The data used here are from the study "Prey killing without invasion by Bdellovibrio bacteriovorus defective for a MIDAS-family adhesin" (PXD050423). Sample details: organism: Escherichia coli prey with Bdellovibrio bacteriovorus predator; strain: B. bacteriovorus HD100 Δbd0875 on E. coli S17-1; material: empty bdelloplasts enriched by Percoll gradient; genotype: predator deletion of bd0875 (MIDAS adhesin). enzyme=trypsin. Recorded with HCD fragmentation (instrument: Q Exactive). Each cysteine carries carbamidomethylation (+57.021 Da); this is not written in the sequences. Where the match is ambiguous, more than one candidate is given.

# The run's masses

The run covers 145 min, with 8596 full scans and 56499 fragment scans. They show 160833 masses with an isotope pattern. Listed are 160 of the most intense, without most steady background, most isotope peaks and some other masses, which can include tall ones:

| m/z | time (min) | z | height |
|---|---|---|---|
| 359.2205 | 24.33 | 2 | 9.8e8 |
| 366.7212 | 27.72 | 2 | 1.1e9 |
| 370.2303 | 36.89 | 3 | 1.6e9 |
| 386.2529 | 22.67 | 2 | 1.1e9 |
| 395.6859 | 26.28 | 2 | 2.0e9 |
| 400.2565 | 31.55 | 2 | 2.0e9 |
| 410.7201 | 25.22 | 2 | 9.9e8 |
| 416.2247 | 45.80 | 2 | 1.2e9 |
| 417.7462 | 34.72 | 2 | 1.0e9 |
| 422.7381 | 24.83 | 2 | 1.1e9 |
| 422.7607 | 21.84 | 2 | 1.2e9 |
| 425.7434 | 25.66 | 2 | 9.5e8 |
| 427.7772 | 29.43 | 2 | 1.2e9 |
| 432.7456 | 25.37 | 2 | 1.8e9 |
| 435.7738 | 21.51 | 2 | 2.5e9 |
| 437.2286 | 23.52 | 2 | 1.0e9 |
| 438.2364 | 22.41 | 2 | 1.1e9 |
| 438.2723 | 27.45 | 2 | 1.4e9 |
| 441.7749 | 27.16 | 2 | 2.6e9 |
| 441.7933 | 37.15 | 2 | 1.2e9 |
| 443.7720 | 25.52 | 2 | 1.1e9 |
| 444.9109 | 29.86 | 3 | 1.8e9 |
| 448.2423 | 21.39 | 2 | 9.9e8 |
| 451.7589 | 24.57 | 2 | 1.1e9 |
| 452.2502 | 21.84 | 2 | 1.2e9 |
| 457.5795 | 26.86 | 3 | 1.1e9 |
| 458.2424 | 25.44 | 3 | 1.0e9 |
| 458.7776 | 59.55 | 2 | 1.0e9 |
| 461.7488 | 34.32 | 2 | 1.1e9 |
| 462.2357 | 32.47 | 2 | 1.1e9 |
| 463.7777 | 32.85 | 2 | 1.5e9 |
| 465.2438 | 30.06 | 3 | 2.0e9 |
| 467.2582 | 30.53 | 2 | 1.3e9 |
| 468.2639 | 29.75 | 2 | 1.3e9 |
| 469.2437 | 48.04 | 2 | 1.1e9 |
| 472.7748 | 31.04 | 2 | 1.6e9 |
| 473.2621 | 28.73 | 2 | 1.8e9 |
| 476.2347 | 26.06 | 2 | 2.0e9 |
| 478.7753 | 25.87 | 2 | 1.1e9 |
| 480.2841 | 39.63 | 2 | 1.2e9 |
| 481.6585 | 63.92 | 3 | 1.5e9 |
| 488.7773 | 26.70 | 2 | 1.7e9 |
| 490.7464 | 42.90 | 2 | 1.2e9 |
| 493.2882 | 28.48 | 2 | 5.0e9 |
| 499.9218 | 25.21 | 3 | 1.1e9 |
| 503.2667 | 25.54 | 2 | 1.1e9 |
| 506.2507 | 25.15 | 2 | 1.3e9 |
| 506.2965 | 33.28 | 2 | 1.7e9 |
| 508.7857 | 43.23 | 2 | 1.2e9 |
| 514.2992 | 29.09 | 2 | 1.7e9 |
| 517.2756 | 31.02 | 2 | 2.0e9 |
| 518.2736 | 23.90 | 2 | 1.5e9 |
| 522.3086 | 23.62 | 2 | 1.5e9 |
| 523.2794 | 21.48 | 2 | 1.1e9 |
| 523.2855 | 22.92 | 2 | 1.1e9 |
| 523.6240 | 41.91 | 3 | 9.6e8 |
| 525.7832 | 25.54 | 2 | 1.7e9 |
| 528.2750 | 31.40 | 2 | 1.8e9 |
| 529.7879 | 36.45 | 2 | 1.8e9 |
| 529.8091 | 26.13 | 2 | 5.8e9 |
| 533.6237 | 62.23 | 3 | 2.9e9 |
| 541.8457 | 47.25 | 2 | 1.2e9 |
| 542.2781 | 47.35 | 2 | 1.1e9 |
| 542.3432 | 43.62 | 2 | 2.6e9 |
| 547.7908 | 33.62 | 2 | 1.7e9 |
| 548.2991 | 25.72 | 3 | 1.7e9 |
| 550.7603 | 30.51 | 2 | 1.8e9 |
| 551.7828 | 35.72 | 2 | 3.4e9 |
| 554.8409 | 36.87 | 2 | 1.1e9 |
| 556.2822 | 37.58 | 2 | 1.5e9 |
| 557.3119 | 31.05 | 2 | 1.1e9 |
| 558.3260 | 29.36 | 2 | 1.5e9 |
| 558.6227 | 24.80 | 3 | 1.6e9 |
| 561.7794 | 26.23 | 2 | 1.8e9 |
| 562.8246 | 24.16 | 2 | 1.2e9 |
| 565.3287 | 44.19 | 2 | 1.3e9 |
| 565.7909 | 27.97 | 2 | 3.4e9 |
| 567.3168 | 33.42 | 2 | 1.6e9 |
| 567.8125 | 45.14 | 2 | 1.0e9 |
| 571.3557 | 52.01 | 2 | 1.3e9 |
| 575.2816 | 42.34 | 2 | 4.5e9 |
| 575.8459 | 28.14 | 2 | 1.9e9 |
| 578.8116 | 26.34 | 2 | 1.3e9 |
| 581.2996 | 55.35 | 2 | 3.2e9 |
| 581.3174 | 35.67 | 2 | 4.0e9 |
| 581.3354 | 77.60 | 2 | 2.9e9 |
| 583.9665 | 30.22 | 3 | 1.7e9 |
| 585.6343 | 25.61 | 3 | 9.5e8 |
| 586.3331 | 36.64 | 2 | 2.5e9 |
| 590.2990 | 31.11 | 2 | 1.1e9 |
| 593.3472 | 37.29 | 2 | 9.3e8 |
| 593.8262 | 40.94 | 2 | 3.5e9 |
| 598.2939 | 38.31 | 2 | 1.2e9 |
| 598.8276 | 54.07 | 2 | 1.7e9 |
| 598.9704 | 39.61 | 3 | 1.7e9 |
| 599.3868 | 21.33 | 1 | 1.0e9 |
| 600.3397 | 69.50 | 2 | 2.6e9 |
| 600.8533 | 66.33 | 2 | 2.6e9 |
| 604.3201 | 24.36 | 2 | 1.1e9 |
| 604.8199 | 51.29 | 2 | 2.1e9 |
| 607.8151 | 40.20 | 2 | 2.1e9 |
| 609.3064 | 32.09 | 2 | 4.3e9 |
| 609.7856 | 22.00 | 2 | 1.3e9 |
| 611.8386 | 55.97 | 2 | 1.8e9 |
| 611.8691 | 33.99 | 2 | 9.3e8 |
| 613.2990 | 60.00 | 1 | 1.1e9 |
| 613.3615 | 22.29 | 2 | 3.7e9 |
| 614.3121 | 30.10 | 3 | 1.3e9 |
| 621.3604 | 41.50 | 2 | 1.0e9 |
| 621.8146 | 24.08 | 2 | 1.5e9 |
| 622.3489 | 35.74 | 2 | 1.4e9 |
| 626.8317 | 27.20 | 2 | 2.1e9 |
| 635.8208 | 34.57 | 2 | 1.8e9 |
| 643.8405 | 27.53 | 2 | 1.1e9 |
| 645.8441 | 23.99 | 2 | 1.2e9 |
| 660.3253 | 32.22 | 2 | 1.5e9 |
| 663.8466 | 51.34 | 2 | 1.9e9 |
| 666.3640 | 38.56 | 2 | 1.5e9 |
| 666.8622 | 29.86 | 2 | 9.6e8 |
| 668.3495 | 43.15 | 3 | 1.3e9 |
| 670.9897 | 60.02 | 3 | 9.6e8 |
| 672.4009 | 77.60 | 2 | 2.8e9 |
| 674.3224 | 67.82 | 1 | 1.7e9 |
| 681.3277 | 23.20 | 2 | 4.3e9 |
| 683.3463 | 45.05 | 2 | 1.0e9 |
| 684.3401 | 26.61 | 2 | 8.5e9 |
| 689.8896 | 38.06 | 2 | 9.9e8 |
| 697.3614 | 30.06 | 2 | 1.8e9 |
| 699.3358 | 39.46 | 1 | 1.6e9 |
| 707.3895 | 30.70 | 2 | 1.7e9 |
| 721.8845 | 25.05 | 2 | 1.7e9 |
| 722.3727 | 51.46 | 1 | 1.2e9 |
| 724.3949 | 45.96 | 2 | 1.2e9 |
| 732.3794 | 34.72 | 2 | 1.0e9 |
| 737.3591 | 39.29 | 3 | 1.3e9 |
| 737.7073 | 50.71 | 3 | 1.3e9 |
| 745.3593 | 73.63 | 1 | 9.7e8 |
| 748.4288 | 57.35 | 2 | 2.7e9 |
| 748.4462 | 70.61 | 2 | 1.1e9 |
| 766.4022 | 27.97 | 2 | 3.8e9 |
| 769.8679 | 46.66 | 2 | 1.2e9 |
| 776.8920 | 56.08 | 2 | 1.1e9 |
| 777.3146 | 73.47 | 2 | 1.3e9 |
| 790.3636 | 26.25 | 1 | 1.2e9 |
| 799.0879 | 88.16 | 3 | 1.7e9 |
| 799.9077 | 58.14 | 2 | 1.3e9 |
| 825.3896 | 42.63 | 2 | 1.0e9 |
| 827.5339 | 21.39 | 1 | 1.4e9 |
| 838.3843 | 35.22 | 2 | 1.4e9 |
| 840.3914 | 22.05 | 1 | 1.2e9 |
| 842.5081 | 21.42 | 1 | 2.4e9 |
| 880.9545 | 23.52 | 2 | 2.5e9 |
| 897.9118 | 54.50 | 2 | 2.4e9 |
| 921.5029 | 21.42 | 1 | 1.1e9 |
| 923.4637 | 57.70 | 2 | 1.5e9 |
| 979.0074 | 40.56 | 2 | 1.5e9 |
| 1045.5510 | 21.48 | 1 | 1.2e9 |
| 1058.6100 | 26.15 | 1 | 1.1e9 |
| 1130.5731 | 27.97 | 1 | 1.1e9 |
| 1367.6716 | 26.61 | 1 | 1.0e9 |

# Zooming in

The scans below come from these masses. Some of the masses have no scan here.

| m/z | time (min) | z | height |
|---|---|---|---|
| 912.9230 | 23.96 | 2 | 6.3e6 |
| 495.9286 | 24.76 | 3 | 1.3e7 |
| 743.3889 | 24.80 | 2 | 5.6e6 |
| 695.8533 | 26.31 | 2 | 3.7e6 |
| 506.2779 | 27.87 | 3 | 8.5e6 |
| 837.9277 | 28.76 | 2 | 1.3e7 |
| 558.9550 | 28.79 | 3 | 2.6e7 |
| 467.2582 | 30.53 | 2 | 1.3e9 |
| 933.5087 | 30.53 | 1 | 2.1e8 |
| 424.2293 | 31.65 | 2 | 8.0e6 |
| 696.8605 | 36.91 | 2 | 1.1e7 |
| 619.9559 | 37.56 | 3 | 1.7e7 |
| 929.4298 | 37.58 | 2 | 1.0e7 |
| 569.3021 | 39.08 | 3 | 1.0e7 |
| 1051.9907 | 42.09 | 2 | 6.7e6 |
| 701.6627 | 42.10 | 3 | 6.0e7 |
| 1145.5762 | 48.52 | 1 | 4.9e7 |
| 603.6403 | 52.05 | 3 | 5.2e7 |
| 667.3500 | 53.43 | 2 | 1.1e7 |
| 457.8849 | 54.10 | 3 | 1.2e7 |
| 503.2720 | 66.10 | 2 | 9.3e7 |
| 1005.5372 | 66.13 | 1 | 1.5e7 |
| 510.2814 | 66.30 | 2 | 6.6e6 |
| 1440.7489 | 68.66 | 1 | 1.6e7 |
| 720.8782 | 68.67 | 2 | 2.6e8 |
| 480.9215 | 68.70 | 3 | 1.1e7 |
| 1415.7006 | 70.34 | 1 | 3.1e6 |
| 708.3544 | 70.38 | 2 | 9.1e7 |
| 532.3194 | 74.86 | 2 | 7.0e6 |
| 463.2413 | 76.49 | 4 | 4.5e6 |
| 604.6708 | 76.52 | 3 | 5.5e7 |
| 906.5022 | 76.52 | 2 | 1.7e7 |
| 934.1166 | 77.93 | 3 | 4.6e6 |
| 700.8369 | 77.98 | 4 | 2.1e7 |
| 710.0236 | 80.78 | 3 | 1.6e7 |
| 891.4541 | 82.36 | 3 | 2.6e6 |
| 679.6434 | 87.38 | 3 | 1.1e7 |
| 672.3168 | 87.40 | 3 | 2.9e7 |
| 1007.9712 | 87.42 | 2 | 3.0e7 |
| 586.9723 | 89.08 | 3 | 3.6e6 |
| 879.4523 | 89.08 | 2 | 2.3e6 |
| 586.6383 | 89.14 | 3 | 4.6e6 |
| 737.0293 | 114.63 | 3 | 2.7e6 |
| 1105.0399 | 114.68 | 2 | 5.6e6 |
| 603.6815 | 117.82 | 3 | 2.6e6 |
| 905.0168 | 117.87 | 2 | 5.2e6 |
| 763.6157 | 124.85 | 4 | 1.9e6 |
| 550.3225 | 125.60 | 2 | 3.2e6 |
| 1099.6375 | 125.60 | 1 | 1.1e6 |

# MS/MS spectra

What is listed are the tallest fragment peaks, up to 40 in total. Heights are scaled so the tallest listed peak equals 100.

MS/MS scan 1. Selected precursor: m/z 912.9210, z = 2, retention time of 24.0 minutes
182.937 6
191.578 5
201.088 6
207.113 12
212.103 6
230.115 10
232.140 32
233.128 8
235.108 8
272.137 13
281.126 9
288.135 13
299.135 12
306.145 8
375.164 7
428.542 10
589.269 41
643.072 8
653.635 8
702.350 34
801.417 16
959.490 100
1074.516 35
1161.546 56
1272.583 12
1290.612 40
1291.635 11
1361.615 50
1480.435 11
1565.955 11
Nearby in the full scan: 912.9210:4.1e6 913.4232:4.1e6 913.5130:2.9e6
Fragment ions: y2+ at 232.140, y5+ at 589.269, y6+ at 702.350, y7+ at 801.417, y9+ at 959.490, y10+ at 1074.516, y11+ at 1161.546, y12+ at 1290.612, y13+ at 1361.615, b3+ at 230.115, y12-H2O+ at 1272.583, b3-H2O+ at 212.103, b4-H2O+ at 299.135, internal AE at 201.088, internal SF-CO at 207.113, internal SF at 235.108, internal ASF-H2O at 288.135, internal ASF at 306.145
What it could be:
  SAASFAESDGTVINNEGR [99%]

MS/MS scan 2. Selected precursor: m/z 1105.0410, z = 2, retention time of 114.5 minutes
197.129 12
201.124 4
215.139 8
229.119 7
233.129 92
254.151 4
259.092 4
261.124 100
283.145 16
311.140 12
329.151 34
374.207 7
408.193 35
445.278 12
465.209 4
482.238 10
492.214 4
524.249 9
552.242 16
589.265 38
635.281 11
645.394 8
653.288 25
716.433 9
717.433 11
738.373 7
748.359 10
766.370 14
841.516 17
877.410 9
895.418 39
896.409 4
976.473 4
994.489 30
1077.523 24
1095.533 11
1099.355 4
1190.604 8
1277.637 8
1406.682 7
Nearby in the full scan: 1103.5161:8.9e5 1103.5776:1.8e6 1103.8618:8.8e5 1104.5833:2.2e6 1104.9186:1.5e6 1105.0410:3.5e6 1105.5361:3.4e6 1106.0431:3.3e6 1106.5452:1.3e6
Fragment ions: y2+ at 329.151, y3+ at 492.214, y4+ at 589.265, b5+ at 552.242, b6+ at 653.288, b7+ at 766.370, b8+ at 895.418, b9+ at 994.489, b10+ at 1095.533, y2-H2O+ at 311.140, y7-H2O+ at 896.409, b6-H2O+ at 635.281, b7-H2O+ at 748.359, b8-H2O+ at 877.410, b9-H2O+ at 976.473, b10-H2O+ at 1077.523, b11-H2O+ at 1190.604, b12-H2O+ at 1277.637, b13-H2O+ at 1406.682, a5+ at 524.249, internal PV at 197.129, internal VT at 201.124, internal TL at 215.139, internal ID at 229.119, internal PY-CO at 233.129, internal PY at 261.124, internal PYF at 408.193
What it could be:
  AIDDHTLEVTLSEPVPYFY [99%]

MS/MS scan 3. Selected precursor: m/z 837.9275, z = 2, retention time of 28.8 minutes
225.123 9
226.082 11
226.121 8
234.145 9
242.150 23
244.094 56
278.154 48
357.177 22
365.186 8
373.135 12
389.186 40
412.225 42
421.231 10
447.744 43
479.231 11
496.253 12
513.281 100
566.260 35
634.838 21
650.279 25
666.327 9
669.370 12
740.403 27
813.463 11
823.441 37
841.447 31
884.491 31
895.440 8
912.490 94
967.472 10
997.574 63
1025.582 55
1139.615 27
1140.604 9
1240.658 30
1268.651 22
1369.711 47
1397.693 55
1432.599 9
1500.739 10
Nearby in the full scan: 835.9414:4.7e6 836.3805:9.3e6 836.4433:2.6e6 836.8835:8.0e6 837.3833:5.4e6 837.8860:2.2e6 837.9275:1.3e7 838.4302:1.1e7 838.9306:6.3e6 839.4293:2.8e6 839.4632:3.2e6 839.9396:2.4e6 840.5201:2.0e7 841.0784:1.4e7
Fragment ions: y2+ at 278.154, y5+ at 650.279, b5+ at 513.281, b7+ at 669.370, b8+ at 740.403, b9+ at 841.447, b9++ at 421.231, b10+ at 912.490, b11+ at 1025.582, b12+ at 1139.615, b13+ at 1268.651, b13++ at 634.838, b14+ at 1397.693, y3-H2O+ at 389.186, y15-H2O+ at 1500.739, b5-NH3+ at 496.253, b9-H2O+ at 823.441, b9-H2O++ at 412.225, b10-H2O++ at 447.744, a9+ at 813.463, a10+ at 884.491, a11+ at 997.574, a13+ at 1240.658, a14+ at 1369.711, internal NE-H2O at 226.082, internal GAL at 242.150, internal NE at 244.094, internal INE at 357.177, internal NEE at 373.135
What it could be:
  RGALDVGATAINEEMK [99%]

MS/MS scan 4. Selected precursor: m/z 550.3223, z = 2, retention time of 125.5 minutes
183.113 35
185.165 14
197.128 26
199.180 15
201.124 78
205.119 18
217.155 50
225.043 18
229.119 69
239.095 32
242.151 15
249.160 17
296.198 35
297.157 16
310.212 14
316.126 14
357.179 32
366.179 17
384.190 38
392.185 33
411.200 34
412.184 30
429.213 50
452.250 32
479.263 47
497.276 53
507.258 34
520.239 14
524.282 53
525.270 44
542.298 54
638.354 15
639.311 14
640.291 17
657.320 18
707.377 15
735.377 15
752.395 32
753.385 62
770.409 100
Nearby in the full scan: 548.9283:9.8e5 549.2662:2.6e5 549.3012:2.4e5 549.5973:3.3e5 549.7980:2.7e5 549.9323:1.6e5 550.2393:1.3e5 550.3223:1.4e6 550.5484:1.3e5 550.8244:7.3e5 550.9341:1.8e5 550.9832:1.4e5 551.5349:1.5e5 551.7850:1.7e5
Fragment ions: y2+ at 217.155, b5+ at 429.213, b6+ at 542.298, b8+ at 770.409, b5-H2O+ at 411.200, b5-NH3+ at 412.184, b6-H2O+ at 524.282, b6-NH3+ at 525.270, b7-NH3+ at 638.354, b8-H2O+ at 752.395, b8-NH3+ at 753.385, internal GGNS at 316.126
What it could be:
  LGGNSLLDLVV [85%]

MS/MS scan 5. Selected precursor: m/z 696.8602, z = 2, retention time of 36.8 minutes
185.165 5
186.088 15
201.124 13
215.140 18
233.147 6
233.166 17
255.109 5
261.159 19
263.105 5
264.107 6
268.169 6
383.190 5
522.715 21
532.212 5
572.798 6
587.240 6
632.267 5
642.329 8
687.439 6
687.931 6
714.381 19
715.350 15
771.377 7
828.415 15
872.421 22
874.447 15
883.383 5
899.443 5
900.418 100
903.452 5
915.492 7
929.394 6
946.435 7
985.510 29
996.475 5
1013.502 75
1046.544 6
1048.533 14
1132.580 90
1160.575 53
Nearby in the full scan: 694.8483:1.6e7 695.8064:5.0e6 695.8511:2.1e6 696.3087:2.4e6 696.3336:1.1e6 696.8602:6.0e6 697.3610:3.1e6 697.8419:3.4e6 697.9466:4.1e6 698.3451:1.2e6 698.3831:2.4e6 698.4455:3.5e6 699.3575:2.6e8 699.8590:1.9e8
Fragment ions: y2+ at 233.147, b2+ at 186.088, b6+ at 642.329, b7+ at 771.377, b8+ at 900.418, b9+ at 1013.502, b10+ at 1160.575, y2-H2O+ at 215.140, b3-H2O+ at 255.109, b8-NH3+ at 883.383, b9-NH3+ at 996.475, a8+ at 872.421, a9+ at 985.510, a10+ at 1132.580, internal LF-CO at 233.166, internal LF at 261.159
What it could be:
  NASVNREELFIT [99%]

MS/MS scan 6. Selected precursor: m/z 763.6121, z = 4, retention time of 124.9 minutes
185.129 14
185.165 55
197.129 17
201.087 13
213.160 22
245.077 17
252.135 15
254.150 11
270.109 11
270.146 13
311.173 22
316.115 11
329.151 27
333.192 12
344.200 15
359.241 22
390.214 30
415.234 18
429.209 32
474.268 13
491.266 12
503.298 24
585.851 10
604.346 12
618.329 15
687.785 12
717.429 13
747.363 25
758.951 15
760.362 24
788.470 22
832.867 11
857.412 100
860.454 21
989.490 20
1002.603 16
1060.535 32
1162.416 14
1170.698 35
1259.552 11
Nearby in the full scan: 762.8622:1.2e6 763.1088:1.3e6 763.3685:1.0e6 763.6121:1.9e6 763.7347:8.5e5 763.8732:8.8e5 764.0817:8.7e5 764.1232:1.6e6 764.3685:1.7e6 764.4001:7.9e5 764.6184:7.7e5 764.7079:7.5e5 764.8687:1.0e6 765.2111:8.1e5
Fragment ions: y2+ at 333.192, y3+ at 390.214, y4+ at 503.298, y5+ at 618.329, y6+ at 747.363, y7+ at 860.454, y8+ at 989.490, y9+ at 1060.535, b2+ at 213.160, b3+ at 344.200, b11+ at 1259.552, b12++ at 687.785, a2+ at 185.165, internal DEA at 316.115
What it could be:
  VIMEGHQGDEYDEALSTLAELEDIGWK with an M+3 precursor [90%]

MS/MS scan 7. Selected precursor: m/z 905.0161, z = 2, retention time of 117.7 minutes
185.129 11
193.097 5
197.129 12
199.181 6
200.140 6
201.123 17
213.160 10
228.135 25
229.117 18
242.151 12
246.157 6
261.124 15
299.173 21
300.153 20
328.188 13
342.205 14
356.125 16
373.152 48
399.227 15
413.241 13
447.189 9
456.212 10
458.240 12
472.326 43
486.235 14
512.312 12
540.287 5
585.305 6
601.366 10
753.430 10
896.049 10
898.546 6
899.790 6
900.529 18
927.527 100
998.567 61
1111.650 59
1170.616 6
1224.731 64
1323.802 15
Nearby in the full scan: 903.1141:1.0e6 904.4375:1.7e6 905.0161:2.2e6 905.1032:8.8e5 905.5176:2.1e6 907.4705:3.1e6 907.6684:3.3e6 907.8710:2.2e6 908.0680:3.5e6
Fragment ions: y2+ at 246.157, y4+ at 472.326, y9+ at 927.527, y10+ at 998.567, y11+ at 1111.650, y12+ at 1224.731, y13+ at 1323.802, b3+ at 373.152, b4+ at 486.235, b5+ at 585.305, a4+ at 458.240, internal LA at 185.129, internal DL-CO at 201.123, internal LV at 213.160, internal DL at 229.117, internal DLV at 328.188, internal DLI at 342.205, internal ADLV at 399.227, internal ADLI at 413.241, internal PATAD at 456.212
What it could be:
  WADLVILAPATADLIAR [99%]

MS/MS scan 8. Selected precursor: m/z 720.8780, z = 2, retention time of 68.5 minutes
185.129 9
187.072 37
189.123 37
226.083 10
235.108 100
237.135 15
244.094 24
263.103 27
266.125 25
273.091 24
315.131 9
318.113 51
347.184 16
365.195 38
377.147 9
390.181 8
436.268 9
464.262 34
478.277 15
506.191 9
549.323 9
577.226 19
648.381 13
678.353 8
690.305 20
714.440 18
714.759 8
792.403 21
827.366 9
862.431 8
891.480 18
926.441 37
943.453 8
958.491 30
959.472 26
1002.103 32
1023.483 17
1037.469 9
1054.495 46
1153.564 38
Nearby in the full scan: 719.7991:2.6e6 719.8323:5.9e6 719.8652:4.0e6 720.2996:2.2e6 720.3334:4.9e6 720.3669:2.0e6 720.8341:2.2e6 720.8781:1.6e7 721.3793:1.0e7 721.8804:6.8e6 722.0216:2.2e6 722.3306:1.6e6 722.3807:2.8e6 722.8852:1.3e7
Fragment ions: y2+ at 189.123, b2+ at 263.103, b3+ at 377.147, b4+ at 506.191, b5+ at 577.226, b6+ at 690.305, b8+ at 926.441, b9+ at 1054.495, b10+ at 1153.564, b9-NH3+ at 1037.469, a2+ at 235.108, internal NEA at 315.131, internal VHQ at 365.195, internal VHQV at 464.262, internal LVHQ at 478.277
What it could be:
  DFNEALVHQVVVA [98%]

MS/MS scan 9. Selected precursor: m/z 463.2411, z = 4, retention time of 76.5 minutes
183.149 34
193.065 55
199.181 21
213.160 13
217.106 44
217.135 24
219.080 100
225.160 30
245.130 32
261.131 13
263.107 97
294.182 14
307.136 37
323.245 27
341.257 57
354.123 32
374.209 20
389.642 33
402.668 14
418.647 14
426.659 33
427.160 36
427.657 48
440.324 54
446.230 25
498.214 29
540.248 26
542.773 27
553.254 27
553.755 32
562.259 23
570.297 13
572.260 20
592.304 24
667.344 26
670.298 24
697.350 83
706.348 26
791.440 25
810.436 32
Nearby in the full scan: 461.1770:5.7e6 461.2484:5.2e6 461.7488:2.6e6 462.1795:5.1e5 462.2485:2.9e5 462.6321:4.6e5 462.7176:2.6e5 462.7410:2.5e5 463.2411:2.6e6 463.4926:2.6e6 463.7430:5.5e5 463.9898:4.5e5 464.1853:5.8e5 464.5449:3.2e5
Fragment ions: y2+ at 294.182, y4+ at 570.297, y5+ at 667.344, y11++ at 670.298, b3+ at 341.257, b4+ at 440.324, b10++ at 542.773, b11++ at 592.304, b2-NH3+ at 225.160, b3-H2O+ at 323.245
What it could be:
  KLVVATDTAFVPFEFK and a calcium ion in place of two protons (+37.947 Da), position not fixed by the fragments [40%]

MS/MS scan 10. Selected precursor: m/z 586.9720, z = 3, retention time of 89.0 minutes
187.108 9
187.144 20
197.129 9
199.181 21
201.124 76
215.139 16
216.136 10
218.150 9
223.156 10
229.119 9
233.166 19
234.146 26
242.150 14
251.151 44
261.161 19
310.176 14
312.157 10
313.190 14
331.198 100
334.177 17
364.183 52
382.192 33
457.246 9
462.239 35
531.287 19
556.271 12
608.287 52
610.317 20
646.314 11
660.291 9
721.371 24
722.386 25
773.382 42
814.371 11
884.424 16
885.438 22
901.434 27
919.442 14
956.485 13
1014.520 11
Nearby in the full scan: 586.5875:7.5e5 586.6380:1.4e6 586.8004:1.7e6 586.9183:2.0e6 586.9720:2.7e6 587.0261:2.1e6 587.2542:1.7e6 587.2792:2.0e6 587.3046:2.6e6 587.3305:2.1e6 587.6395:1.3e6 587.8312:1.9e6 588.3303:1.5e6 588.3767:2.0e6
Fragment ions: y2+ at 234.146, y3+ at 331.198, y4+ at 462.239, y6+ at 722.386, b2+ at 251.151, b3+ at 382.192, b5+ at 608.287, b6+ at 721.371, y2-H2O+ at 216.136, y3-H2O+ at 313.190, b3-H2O+ at 364.183, b8-H2O+ at 919.442, a2+ at 223.156, internal SV at 187.108, internal FL-CO at 233.166, internal FL at 261.161, internal SVF at 334.177
What it could be:
  HLMPELESVFLMPSK with an M+1 precursor [99%]

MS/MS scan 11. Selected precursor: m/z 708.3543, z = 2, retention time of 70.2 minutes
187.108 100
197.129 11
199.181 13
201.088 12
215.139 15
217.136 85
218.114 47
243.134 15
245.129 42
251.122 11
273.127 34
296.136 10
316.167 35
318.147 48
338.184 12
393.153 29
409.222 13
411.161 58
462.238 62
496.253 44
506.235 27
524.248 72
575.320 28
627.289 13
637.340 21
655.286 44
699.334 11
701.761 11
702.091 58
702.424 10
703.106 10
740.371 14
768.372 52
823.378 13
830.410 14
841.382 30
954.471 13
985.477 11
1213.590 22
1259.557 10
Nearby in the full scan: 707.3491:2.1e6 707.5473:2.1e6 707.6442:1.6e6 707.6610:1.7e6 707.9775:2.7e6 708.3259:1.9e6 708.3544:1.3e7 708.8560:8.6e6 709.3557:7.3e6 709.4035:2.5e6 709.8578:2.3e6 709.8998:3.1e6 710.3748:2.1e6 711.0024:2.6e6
Fragment ions: y2+ at 218.114, y4+ at 462.238, y5+ at 575.320, y9+ at 985.477, b2+ at 187.108, b3+ at 318.147, b8+ at 841.382, b9+ at 954.471, y2-NH3+ at 201.088, b8-H2O+ at 823.378, internal ASH at 296.136, internal PFA at 316.167, internal SHL at 338.184, internal ASHL at 409.222, internal DASH at 411.161
What it could be:
  SVMIDASHLPFAQ [99%]

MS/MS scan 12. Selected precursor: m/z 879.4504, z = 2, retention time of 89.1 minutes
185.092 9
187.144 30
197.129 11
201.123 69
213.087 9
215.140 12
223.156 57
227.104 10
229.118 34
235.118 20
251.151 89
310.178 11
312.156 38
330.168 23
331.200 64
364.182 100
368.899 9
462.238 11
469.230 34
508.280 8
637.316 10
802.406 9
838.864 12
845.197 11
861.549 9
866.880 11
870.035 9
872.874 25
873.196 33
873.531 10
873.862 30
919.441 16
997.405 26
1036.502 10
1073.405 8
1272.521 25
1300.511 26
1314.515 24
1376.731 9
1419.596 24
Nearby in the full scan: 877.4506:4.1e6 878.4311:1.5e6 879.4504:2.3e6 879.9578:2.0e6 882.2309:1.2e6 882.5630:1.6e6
Fragment ions: y3+ at 331.200, y4+ at 462.238, y12+ at 1376.731, b2+ at 251.151, b8++ at 469.230, b9+ at 1036.502, y14-NH3++ at 802.406, b3-H2O+ at 364.182, b8-H2O+ at 919.441, a2+ at 223.156, internal PS at 185.092, internal PE at 227.104, internal LES-H2O at 312.156, internal LES at 330.168
What it could be:
  HLMPELESVFLMPSK [90%]

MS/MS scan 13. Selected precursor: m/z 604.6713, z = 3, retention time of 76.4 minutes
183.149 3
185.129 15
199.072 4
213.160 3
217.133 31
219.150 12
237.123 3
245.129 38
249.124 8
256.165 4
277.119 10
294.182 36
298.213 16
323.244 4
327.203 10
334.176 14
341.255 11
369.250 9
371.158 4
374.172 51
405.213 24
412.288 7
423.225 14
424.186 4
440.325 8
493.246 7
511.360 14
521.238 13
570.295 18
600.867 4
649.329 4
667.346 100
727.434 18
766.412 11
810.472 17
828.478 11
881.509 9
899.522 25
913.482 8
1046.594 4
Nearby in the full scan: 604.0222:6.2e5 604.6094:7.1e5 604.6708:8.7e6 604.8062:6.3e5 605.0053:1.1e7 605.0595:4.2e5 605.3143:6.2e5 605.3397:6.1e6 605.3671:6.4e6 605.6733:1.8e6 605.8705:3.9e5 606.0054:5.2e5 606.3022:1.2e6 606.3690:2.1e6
Fragment ions: y2+ at 294.182, y3+ at 423.225, y4+ at 570.295, y5+ at 667.346, y5++ at 334.176, y6+ at 766.412, y7+ at 913.482, b3+ at 341.255, b4+ at 440.325, b5+ at 511.360, b7+ at 727.434, b8+ at 828.478, b9+ at 899.522, b10+ at 1046.594, y3-H2O+ at 405.213, y5-H2O+ at 649.329, b3-H2O+ at 323.244, b8-H2O+ at 810.472, b9-H2O+ at 881.509, internal LV at 213.160, internal PF-CO at 217.133, internal PF at 245.129, internal FE-CO at 249.124, internal FE at 277.119, internal PFE at 374.172, internal FEF at 424.186, internal PFEF at 521.238
What it could be:
  KLVVATDTAFVPFEFK [99%]

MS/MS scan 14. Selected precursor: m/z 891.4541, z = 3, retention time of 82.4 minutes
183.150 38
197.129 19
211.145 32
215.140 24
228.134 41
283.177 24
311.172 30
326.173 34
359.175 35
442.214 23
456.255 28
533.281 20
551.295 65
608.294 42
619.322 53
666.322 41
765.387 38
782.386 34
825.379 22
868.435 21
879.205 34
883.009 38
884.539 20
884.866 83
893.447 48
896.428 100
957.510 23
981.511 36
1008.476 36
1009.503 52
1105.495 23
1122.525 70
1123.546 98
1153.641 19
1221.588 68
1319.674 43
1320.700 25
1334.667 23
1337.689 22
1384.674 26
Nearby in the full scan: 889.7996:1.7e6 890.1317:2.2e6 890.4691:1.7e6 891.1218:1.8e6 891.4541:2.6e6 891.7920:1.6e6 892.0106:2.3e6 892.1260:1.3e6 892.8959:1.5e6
Fragment ions: y4+ at 551.295, y5+ at 666.322, y6+ at 765.387, y7+ at 893.447, y8+ at 1008.476, y9+ at 1122.525, y10+ at 1221.588, y11+ at 1334.667, b4+ at 456.255, b5+ at 619.322, b6+ at 782.386, b7+ at 896.428, b8+ at 1009.503, b9+ at 1123.546, b11+ at 1337.689, y4-H2O+ at 533.281, y9-NH3+ at 1105.495, b11-H2O+ at 1319.674, a7+ at 868.435, a8+ at 981.511, internal LT-H2O at 197.129, internal LT at 215.140, internal NL at 228.134
What it could be:
  RIGEYYNLNLTIVNDQVDQTFR with an M+1 precursor [99%]

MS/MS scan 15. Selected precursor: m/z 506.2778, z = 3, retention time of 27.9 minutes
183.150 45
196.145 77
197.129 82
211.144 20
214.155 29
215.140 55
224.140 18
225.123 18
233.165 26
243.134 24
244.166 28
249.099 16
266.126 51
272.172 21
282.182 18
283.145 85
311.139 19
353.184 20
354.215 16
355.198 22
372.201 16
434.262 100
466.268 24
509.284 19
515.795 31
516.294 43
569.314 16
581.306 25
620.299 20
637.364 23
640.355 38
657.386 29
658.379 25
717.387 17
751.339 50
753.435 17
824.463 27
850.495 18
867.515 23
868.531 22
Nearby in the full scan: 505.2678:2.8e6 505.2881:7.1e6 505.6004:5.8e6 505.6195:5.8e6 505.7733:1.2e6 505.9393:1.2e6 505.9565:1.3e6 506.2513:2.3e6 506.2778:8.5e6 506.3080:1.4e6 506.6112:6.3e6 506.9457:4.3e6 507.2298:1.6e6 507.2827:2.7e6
Fragment ions: y2+ at 244.166, y4+ at 509.284, y7+ at 824.463, b2+ at 311.139, y3-H2O+ at 354.215, y3-NH3+ at 355.198, a2+ at 283.145
What it could be:
  YFTPALTTIHQPK [90%]

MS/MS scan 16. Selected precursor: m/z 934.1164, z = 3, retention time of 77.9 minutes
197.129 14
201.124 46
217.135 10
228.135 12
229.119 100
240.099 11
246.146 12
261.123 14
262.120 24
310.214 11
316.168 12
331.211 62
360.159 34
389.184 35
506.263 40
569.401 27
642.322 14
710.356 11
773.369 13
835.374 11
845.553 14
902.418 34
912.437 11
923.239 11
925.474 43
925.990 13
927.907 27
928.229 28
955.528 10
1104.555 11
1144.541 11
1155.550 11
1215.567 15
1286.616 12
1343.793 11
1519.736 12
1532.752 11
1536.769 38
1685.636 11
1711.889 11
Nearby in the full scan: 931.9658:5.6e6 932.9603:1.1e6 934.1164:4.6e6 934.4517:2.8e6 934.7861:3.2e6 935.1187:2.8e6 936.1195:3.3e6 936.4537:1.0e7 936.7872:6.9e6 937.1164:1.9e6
Fragment ions: y6+ at 642.322, y7+ at 773.369, y8+ at 902.418, y10+ at 1144.541, y11+ at 1215.567, y12+ at 1286.616, b2+ at 229.119, b3+ at 360.159, b8+ at 955.528, a2+ at 201.124
What it could be:
  VEMVQIVRPEDSMAALEEMTGHAEK [90%]

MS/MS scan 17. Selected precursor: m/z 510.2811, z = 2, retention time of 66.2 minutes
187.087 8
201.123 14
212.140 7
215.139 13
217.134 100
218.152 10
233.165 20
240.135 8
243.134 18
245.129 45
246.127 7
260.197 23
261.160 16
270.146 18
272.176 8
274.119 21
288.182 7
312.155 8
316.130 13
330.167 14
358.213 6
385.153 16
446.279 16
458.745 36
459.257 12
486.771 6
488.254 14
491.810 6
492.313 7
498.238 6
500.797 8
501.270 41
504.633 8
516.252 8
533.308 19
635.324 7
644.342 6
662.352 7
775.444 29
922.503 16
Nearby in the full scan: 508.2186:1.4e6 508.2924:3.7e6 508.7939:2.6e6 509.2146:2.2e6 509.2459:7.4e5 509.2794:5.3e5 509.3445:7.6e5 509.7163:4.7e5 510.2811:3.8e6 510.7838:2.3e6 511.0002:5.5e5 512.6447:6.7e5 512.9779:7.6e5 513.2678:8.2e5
Fragment ions: y2+ at 260.197, y3+ at 446.279, y4+ at 533.308, y5+ at 662.352, y6+ at 775.444, y7+ at 922.503, b2+ at 245.129, b3+ at 358.213, y5-H2O+ at 644.342, a2+ at 217.134, internal LE-CO at 215.139, internal FL-CO at 233.165, internal LE at 243.134, internal FL at 261.160, internal SW at 274.119, internal LES-H2O at 312.155, internal LES at 330.167
What it could be:
  PFLESWIK [99%]

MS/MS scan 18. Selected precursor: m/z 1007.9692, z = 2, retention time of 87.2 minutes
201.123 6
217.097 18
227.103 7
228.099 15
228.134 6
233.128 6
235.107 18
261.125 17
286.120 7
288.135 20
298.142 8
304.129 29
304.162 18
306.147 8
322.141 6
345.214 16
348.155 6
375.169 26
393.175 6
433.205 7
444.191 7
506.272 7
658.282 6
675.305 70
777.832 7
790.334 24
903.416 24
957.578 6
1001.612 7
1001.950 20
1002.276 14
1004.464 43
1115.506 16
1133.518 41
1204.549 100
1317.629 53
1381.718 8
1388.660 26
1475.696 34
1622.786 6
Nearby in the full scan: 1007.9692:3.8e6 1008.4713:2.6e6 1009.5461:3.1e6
Fragment ions: y2+ at 304.162, y3+ at 433.205, y5+ at 675.305, y6+ at 790.334, y7+ at 903.416, y8+ at 1004.464, y9+ at 1133.518, y10+ at 1204.549, y11+ at 1317.629, y12+ at 1388.660, y13+ at 1475.696, y14+ at 1622.786, b2+ at 235.107, b3+ at 322.141, b4+ at 393.175, y5-NH3+ at 658.282, y9-H2O+ at 1115.506, b2-H2O+ at 217.097, b3-H2O+ at 304.129, b4-H2O+ at 375.169, internal SAF-H2O at 288.135, internal SAF at 306.147
What it could be:
  FSSAFSALAETLDNQEER [99%]

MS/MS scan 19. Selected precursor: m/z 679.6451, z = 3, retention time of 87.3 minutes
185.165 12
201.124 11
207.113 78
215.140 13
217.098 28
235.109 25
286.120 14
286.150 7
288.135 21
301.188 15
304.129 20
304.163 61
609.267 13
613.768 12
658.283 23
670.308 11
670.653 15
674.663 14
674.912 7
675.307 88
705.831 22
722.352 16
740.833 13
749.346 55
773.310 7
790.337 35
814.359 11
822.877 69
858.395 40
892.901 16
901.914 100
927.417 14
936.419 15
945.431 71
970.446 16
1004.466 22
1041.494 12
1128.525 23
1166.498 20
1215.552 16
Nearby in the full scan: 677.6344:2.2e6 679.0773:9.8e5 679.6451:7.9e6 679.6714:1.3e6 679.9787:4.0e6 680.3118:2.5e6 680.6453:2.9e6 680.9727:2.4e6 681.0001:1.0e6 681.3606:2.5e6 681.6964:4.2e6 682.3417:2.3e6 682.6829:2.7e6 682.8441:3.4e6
Against scan 18, the neutral mass is about 21.99 Da heavier. The peaks in common include that scan's b2+, y2+, y5+, y6+ and y8+.
Fragment ions: y2+ at 304.163, y5+ at 675.307, y6+ at 790.337, y8+ at 1004.466, y10++ at 613.768, y11++ at 670.308, y12++ at 705.831, y13++ at 749.346, y14++ at 822.877, y15++ at 858.395, y16++ at 901.914, y17++ at 945.431, b2+ at 235.109, y2-H2O+ at 286.150, y5-NH3+ at 658.283, y6-NH3+ at 773.310, y13-NH3++ at 740.833, y14-NH3++ at 814.359, y16-H2O++ at 892.901, y17-H2O++ at 936.419, b2-H2O+ at 217.098, b3-H2O+ at 304.129, b6-H2O+ at 609.267, a2+ at 207.113, internal TL at 215.140
What it could be:
  FSSAFSALAETLDNQEER with a sodium ion in place of a proton (+21.982 Da); the site is not settled [90%]

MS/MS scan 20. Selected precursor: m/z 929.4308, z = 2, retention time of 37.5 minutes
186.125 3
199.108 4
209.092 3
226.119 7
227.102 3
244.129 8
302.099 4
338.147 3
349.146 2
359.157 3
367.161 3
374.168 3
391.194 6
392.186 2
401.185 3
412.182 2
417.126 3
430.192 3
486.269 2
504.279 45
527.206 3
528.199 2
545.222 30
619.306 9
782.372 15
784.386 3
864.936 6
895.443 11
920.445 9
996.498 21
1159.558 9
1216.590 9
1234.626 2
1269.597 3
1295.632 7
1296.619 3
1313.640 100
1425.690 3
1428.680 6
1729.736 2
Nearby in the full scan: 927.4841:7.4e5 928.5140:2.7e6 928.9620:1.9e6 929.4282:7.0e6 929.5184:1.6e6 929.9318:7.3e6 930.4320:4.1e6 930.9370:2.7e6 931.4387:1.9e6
Fragment ions: y3+ at 391.194, y4+ at 504.279, y5+ at 619.306, y6+ at 782.372, y7+ at 895.443, y8+ at 996.498, y9+ at 1159.558, y10+ at 1216.590, y11+ at 1313.640, y12+ at 1428.680, y15+ at 1729.736, b2+ at 244.129, b4+ at 430.192, b5+ at 545.222, y3-NH3+ at 374.168, y4-H2O+ at 486.269, y11-H2O+ at 1295.632, y11-NH3+ at 1296.619, b2-H2O+ at 226.119, b2-NH3+ at 227.102, b4-H2O+ at 412.182, b5-H2O+ at 527.206, b5-NH3+ at 528.199, internal DGE at 302.099, internal DGED at 417.126
What it could be:
  KDGEDPGYTLYDLSER [99%]

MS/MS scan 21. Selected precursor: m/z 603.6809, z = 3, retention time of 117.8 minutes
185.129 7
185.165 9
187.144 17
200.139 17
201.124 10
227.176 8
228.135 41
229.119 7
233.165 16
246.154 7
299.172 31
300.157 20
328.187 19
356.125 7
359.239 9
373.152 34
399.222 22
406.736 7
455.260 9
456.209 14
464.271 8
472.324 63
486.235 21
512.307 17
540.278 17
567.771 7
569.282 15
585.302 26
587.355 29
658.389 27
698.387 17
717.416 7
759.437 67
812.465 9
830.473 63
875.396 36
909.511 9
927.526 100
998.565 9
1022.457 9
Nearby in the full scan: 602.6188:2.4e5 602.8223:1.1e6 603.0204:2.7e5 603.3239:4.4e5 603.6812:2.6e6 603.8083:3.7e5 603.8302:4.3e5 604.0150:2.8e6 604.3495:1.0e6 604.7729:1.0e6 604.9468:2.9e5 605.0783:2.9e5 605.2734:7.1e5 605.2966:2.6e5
Same neutral mass as scan 7, at another charge and at about the same time. Shared peaks include that scan's b3+, b4+, b5+, y2+, y4+, y9+ and y10+.
Fragment ions: y2+ at 246.154, y3+ at 359.239, y4+ at 472.324, y5+ at 587.355, y6+ at 658.389, y7+ at 759.437, y8+ at 830.473, y9+ at 927.526, y9++ at 464.271, y10+ at 998.565, b3+ at 373.152, b4+ at 486.235, b5+ at 585.302, b6+ at 698.387, y8-H2O+ at 812.465, y8-H2O++ at 406.736, y9-H2O+ at 909.511, y9-H2O++ at 455.260, internal LA at 185.129, internal DL-CO at 201.124, internal IL at 227.176, internal DL at 229.119, internal ADL at 300.157, internal DLV at 328.187, internal ADLV at 399.222, internal PATAD at 456.209
What it could be:
  WADLVILAPATADLIAR [99%]

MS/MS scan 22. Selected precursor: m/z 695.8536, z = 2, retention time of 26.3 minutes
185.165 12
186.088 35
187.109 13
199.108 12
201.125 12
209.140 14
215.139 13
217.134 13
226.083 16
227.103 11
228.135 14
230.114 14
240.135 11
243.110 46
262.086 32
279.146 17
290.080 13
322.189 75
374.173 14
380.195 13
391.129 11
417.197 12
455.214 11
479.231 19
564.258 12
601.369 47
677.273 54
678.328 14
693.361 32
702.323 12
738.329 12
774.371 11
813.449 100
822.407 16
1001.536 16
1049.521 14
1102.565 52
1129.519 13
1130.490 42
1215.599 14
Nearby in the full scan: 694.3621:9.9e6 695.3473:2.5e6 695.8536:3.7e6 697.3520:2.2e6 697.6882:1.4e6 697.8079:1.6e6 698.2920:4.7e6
Fragment ions: y4+ at 479.231, y6+ at 693.361, y7+ at 822.407, y9+ at 1049.521, b2+ at 186.088, b3+ at 243.110, b3-NH3+ at 226.083
What it could be:
  GQGVVQETLNMSK [99%]

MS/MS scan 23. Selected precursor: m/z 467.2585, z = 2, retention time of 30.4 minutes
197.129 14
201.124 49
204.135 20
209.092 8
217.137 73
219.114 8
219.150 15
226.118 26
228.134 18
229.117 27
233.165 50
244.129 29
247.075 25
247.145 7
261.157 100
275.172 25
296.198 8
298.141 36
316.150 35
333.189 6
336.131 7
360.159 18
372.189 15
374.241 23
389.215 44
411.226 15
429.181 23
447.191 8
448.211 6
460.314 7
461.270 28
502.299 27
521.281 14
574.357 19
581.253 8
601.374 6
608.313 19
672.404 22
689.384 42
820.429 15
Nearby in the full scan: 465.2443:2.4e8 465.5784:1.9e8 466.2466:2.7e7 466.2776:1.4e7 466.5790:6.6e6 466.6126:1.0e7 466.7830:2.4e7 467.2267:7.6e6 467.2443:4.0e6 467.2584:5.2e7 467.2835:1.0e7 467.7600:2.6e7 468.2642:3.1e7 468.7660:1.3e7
Fragment ions: y2+ at 261.157, y3+ at 374.241, y4+ at 461.270, y5+ at 574.357, y6+ at 689.384, y7+ at 820.429, b3+ at 360.159, y2-NH3+ at 244.129, a2+ at 217.137, internal DLS-H2O at 298.141, internal DLS at 316.150, internal MDLS at 447.191
What it could be:
  LMDLSINK [99%]

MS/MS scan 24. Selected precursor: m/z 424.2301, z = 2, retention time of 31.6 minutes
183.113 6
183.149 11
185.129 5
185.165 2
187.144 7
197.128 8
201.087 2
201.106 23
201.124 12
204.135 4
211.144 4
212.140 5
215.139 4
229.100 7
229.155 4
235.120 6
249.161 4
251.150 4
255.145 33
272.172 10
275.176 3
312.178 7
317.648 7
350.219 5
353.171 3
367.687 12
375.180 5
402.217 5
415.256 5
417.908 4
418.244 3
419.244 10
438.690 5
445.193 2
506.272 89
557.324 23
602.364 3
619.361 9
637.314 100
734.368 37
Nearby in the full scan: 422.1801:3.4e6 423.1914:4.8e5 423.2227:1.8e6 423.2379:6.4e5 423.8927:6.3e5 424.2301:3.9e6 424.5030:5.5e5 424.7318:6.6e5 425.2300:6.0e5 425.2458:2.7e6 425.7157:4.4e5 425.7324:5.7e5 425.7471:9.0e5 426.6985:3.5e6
Fragment ions: y2+ at 272.172, y3+ at 419.244, y4+ at 506.272, y5+ at 637.314, y6+ at 734.368, y6++ at 367.687, b2+ at 211.144, y2-NH3+ at 255.145, y3-NH3+ at 402.217, a2+ at 183.149, internal PM-CO at 201.106, internal PM at 229.100
What it could be:
  LPMSFPR [99%]

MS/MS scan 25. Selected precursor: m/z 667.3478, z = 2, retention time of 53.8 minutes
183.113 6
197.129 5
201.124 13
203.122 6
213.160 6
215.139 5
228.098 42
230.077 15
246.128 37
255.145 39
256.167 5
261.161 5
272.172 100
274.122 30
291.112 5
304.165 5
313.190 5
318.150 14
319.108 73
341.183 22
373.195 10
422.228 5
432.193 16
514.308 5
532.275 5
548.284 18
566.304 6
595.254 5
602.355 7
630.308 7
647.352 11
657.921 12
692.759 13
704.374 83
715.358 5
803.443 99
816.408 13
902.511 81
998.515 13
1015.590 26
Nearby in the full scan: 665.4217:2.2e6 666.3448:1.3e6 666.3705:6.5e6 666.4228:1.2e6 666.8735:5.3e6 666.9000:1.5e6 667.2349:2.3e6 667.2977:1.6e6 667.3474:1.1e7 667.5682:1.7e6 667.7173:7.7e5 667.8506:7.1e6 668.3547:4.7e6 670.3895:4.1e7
Fragment ions: y2+ at 272.172, y4+ at 548.284, y5+ at 647.352, y6+ at 704.374, y7+ at 803.443, y8+ at 902.511, y9+ at 1015.590, b3+ at 319.108, b4+ at 432.193, y2-NH3+ at 255.145, a3+ at 291.112, internal IV at 213.160, internal CI-CO at 246.128, internal VVG at 256.167, internal CI at 274.122, internal GVF at 304.165
What it could be:
  SACIVVGVFEPR [90%]

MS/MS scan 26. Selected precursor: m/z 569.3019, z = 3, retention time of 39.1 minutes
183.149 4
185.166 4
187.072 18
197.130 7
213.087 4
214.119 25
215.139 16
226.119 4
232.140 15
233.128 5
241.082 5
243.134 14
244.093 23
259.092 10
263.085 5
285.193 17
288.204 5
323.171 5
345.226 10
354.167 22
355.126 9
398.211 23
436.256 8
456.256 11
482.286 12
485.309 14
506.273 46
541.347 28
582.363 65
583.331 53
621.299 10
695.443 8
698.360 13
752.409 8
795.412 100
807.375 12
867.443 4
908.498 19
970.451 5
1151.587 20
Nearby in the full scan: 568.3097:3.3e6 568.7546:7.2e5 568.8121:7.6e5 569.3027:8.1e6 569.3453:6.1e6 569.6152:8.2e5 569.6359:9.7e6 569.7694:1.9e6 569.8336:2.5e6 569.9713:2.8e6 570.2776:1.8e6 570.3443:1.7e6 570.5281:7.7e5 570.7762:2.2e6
Fragment ions: y2+ at 232.140, y3+ at 345.226, y4+ at 482.286, y5+ at 583.331, y6+ at 698.360, y7+ at 795.412, y7++ at 398.211, y8+ at 908.498, y11+ at 1151.587, b3+ at 214.119, y4-NH3++ at 233.128, internal EG at 187.072, internal PD at 213.087, internal LE-CO at 215.139, internal LE at 243.134, internal EGG at 244.093, internal PDTHLG at 621.299
What it could be:
  GVGVLEGGELPDTHLGR [99%]

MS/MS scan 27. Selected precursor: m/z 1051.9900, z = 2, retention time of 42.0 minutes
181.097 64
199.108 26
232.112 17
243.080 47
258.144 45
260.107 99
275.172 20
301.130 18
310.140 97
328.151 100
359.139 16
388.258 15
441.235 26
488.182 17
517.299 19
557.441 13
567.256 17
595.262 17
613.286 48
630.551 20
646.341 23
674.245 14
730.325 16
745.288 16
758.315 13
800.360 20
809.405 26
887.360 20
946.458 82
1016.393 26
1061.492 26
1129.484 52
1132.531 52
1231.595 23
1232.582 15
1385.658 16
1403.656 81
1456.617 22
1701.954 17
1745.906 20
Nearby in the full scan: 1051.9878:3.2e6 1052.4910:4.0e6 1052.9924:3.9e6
Fragment ions: y2+ at 275.172, y3+ at 388.258, y4+ at 517.299, y5+ at 646.341, y6+ at 809.405, y7+ at 946.458, y8+ at 1061.492, y9+ at 1132.531, y10+ at 1231.595, y12+ at 1403.656, b2+ at 260.107, y2-NH3+ at 258.144, a2+ at 232.112, internal PT-H2O at 181.097, internal PT at 199.108, internal HY at 301.130, internal PTE-H2O at 310.140, internal PTE at 328.151, internal CPT at 359.139, internal PTEL at 441.235, internal CPTE at 488.182, internal PTELGD at 613.286
What it could be:
  VCPTELGDVADHYEELQK [99%]

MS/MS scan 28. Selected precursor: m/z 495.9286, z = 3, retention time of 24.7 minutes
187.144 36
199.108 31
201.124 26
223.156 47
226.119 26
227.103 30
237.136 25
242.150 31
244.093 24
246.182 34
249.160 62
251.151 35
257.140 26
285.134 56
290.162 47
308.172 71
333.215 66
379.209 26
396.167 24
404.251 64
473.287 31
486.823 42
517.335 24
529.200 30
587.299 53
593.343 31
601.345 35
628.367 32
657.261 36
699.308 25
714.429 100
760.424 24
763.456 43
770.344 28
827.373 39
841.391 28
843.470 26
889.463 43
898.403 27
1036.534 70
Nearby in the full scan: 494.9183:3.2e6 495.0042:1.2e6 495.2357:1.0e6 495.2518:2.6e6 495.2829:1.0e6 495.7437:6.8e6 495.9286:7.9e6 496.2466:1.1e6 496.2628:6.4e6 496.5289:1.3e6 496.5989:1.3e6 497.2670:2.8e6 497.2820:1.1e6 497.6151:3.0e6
Fragment ions: y2+ at 246.182, y3+ at 333.215, y4+ at 404.251, y5+ at 517.335, y7+ at 760.424, y8+ at 889.463, y9+ at 1036.534, y10++ at 587.299, b8+ at 841.391, y6-NH3+ at 628.367, internal AAV at 242.150, internal AVH at 308.172, internal AAVH at 379.209
What it could be:
  AAAVHFEDQLASVK [99%]

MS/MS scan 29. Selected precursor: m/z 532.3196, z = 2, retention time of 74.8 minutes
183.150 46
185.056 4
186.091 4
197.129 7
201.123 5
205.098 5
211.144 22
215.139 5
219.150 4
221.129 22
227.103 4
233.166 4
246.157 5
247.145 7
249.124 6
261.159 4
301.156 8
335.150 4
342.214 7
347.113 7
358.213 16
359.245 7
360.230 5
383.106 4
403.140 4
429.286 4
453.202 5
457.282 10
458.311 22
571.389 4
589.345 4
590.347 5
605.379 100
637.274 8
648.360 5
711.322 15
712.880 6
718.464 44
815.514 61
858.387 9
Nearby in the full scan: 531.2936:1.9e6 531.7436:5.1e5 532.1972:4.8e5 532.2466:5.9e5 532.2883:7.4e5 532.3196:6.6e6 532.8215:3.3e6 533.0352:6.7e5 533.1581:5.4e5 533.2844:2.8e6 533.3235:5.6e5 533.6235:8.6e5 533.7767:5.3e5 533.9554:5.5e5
Fragment ions: y2+ at 246.157, y3+ at 359.245, y4+ at 458.311, y5+ at 605.379, y6+ at 718.464, y7+ at 815.514, b2+ at 249.124, y3-NH3+ at 342.214, a2+ at 221.129, internal PL-CO at 183.150, internal PL at 211.144, internal FV-CO at 219.150, internal LF-CO at 233.166, internal FV at 247.145, internal LF at 261.159, internal PLF at 358.213, internal LFV at 360.230, internal PLFV at 457.282
What it could be:
  FTPLFVIAR [99%]

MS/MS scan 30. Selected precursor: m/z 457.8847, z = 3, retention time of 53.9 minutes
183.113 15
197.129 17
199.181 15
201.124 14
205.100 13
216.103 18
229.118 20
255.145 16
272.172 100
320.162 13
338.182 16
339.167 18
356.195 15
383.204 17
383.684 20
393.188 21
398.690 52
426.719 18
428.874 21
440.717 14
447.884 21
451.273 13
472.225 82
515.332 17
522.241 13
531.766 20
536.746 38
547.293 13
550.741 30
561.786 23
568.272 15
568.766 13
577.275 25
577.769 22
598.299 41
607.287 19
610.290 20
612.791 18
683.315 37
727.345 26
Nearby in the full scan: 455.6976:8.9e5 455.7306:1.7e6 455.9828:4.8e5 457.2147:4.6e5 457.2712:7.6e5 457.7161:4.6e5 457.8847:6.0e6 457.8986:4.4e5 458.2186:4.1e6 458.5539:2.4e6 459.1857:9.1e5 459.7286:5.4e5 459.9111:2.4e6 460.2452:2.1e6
Fragment ions: no assignments
What it could be: unassigned

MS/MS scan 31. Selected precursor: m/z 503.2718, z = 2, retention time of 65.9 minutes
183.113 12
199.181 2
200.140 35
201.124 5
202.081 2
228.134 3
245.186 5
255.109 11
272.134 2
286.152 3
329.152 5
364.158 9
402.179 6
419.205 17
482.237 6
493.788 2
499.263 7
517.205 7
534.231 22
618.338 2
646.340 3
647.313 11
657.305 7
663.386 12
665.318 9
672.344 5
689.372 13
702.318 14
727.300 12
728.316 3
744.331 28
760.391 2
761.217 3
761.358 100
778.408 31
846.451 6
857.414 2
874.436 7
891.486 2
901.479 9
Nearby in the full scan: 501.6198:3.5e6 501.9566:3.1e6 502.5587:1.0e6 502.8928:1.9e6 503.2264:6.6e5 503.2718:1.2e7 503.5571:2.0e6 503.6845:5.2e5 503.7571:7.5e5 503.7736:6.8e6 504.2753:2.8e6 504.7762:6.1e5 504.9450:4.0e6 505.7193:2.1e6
Fragment ions: y2+ at 245.186, y5+ at 663.386, y6+ at 778.408, y7+ at 891.486, b2+ at 228.134, b4+ at 499.263, b5+ at 646.340, b6+ at 761.358, b7+ at 874.436, y6-H2O+ at 760.391, b4-NH3+ at 482.237, b6-NH3+ at 744.331, b7-NH3+ at 857.414, a2+ at 200.140, a5+ at 618.338, a7+ at 846.451, internal DR at 272.134, internal DRF at 419.205, internal DRFD at 534.231
What it could be:
  NLDRFDLL [99%]

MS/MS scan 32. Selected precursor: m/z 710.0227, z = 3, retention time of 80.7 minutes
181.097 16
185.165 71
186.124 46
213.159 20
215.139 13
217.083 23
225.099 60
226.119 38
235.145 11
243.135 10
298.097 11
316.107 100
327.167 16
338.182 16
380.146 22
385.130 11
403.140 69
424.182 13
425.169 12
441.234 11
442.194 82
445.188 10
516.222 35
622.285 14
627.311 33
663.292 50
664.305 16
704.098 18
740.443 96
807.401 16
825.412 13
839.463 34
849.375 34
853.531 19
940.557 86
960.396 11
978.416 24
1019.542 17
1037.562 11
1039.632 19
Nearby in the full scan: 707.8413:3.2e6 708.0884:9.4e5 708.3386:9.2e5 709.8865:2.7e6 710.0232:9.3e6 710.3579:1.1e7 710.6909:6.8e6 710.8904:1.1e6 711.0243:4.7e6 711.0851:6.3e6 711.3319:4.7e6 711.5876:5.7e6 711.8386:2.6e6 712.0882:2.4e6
Fragment ions: y2+ at 316.107, y3+ at 403.140, y4+ at 516.222, y5+ at 663.292, y6+ at 849.375, y7+ at 978.416, b2+ at 213.159, b8+ at 839.463, b10+ at 1037.562, y2-H2O+ at 298.097, y3-H2O+ at 385.130, y7-H2O+ at 960.396, b10-H2O+ at 1019.542, a2+ at 185.165, internal PQT at 327.167, internal LSH at 338.182, internal PTLE at 441.234, internal PQTD at 442.194, internal PTLEW at 627.311
What it could be:
  VLGKPQTDPTLEWFLSHC [99%]

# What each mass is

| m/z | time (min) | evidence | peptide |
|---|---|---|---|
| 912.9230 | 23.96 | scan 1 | SAASFAESDGTVINNEGR |
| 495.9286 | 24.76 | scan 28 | AAAVHFEDQLASVK |
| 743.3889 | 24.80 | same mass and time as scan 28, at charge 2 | AAAVHFEDQLASVK |
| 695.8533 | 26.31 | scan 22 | GQGVVQETLNMSK |
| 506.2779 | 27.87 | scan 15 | YFTPALTTIHQPK |
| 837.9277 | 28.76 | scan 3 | RGALDVGATAINEEMK |
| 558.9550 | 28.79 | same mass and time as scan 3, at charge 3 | RGALDVGATAINEEMK |
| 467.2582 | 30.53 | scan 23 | LMDLSINK |
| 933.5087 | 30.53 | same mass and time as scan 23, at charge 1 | LMDLSINK |
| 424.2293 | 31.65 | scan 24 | LPMSFPR |
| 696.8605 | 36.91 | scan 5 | NASVNREELFIT |
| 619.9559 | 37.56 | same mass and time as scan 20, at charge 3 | KDGEDPGYTLYDLSER |
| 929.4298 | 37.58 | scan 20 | KDGEDPGYTLYDLSER |
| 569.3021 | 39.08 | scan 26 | GVGVLEGGELPDTHLGR |
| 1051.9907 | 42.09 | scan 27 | VCPTELGDVADHYEELQK |
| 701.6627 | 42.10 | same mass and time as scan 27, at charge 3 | VCPTELGDVADHYEELQK |
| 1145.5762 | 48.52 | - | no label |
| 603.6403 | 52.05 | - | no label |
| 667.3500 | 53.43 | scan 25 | SACIVVGVFEPR |
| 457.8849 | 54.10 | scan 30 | no label |
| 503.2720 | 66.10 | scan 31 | NLDRFDLL |
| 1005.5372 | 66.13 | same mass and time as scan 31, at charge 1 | NLDRFDLL |
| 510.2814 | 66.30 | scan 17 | PFLESWIK |
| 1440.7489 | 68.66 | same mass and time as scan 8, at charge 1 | DFNEALVHQVVVA |
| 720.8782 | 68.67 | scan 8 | DFNEALVHQVVVA |
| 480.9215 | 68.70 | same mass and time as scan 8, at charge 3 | DFNEALVHQVVVA |
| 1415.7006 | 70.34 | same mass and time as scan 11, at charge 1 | SVMIDASHLPFAQ |
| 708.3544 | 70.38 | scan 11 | SVMIDASHLPFAQ |
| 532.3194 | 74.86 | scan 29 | FTPLFVIAR |
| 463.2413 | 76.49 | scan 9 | KLVVATDTAFVPFEFK with a calcium ion in place of two protons (+37.947 Da) (unlocalised) (only a guess) |
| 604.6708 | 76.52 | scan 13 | KLVVATDTAFVPFEFK |
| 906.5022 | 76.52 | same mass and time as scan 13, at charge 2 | KLVVATDTAFVPFEFK |
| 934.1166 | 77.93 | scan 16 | VEMVQIVRPEDSMAALEEMTGHAEK |
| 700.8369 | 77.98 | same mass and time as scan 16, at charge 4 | VEMVQIVRPEDSMAALEEMTGHAEK |
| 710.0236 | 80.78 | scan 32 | VLGKPQTDPTLEWFLSHC |
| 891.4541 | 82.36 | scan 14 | RIGEYYNLNLTIVNDQVDQTFR with an M+1 precursor |
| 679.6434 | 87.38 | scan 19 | FSSAFSALAETLDNQEER and a sodium ion in place of a proton (+21.982 Da), position not fixed by the fragments |
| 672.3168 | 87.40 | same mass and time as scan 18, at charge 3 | FSSAFSALAETLDNQEER |
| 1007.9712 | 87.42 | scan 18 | FSSAFSALAETLDNQEER |
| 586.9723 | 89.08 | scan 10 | HLMPELESVFLMPSK with an M+1 precursor |
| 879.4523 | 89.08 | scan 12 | HLMPELESVFLMPSK |
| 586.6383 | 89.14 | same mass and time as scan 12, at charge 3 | HLMPELESVFLMPSK |
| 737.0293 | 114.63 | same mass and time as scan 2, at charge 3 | AIDDHTLEVTLSEPVPYFY |
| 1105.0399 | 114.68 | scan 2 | AIDDHTLEVTLSEPVPYFY |
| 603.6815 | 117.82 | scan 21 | WADLVILAPATADLIAR |
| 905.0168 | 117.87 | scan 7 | WADLVILAPATADLIAR |
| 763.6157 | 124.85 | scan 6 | VIMEGHQGDEYDEALSTLAELEDIGWK with an M+3 precursor |
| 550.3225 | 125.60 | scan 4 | LGGNSLLDLVV |
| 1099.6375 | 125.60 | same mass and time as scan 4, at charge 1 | LGGNSLLDLVV |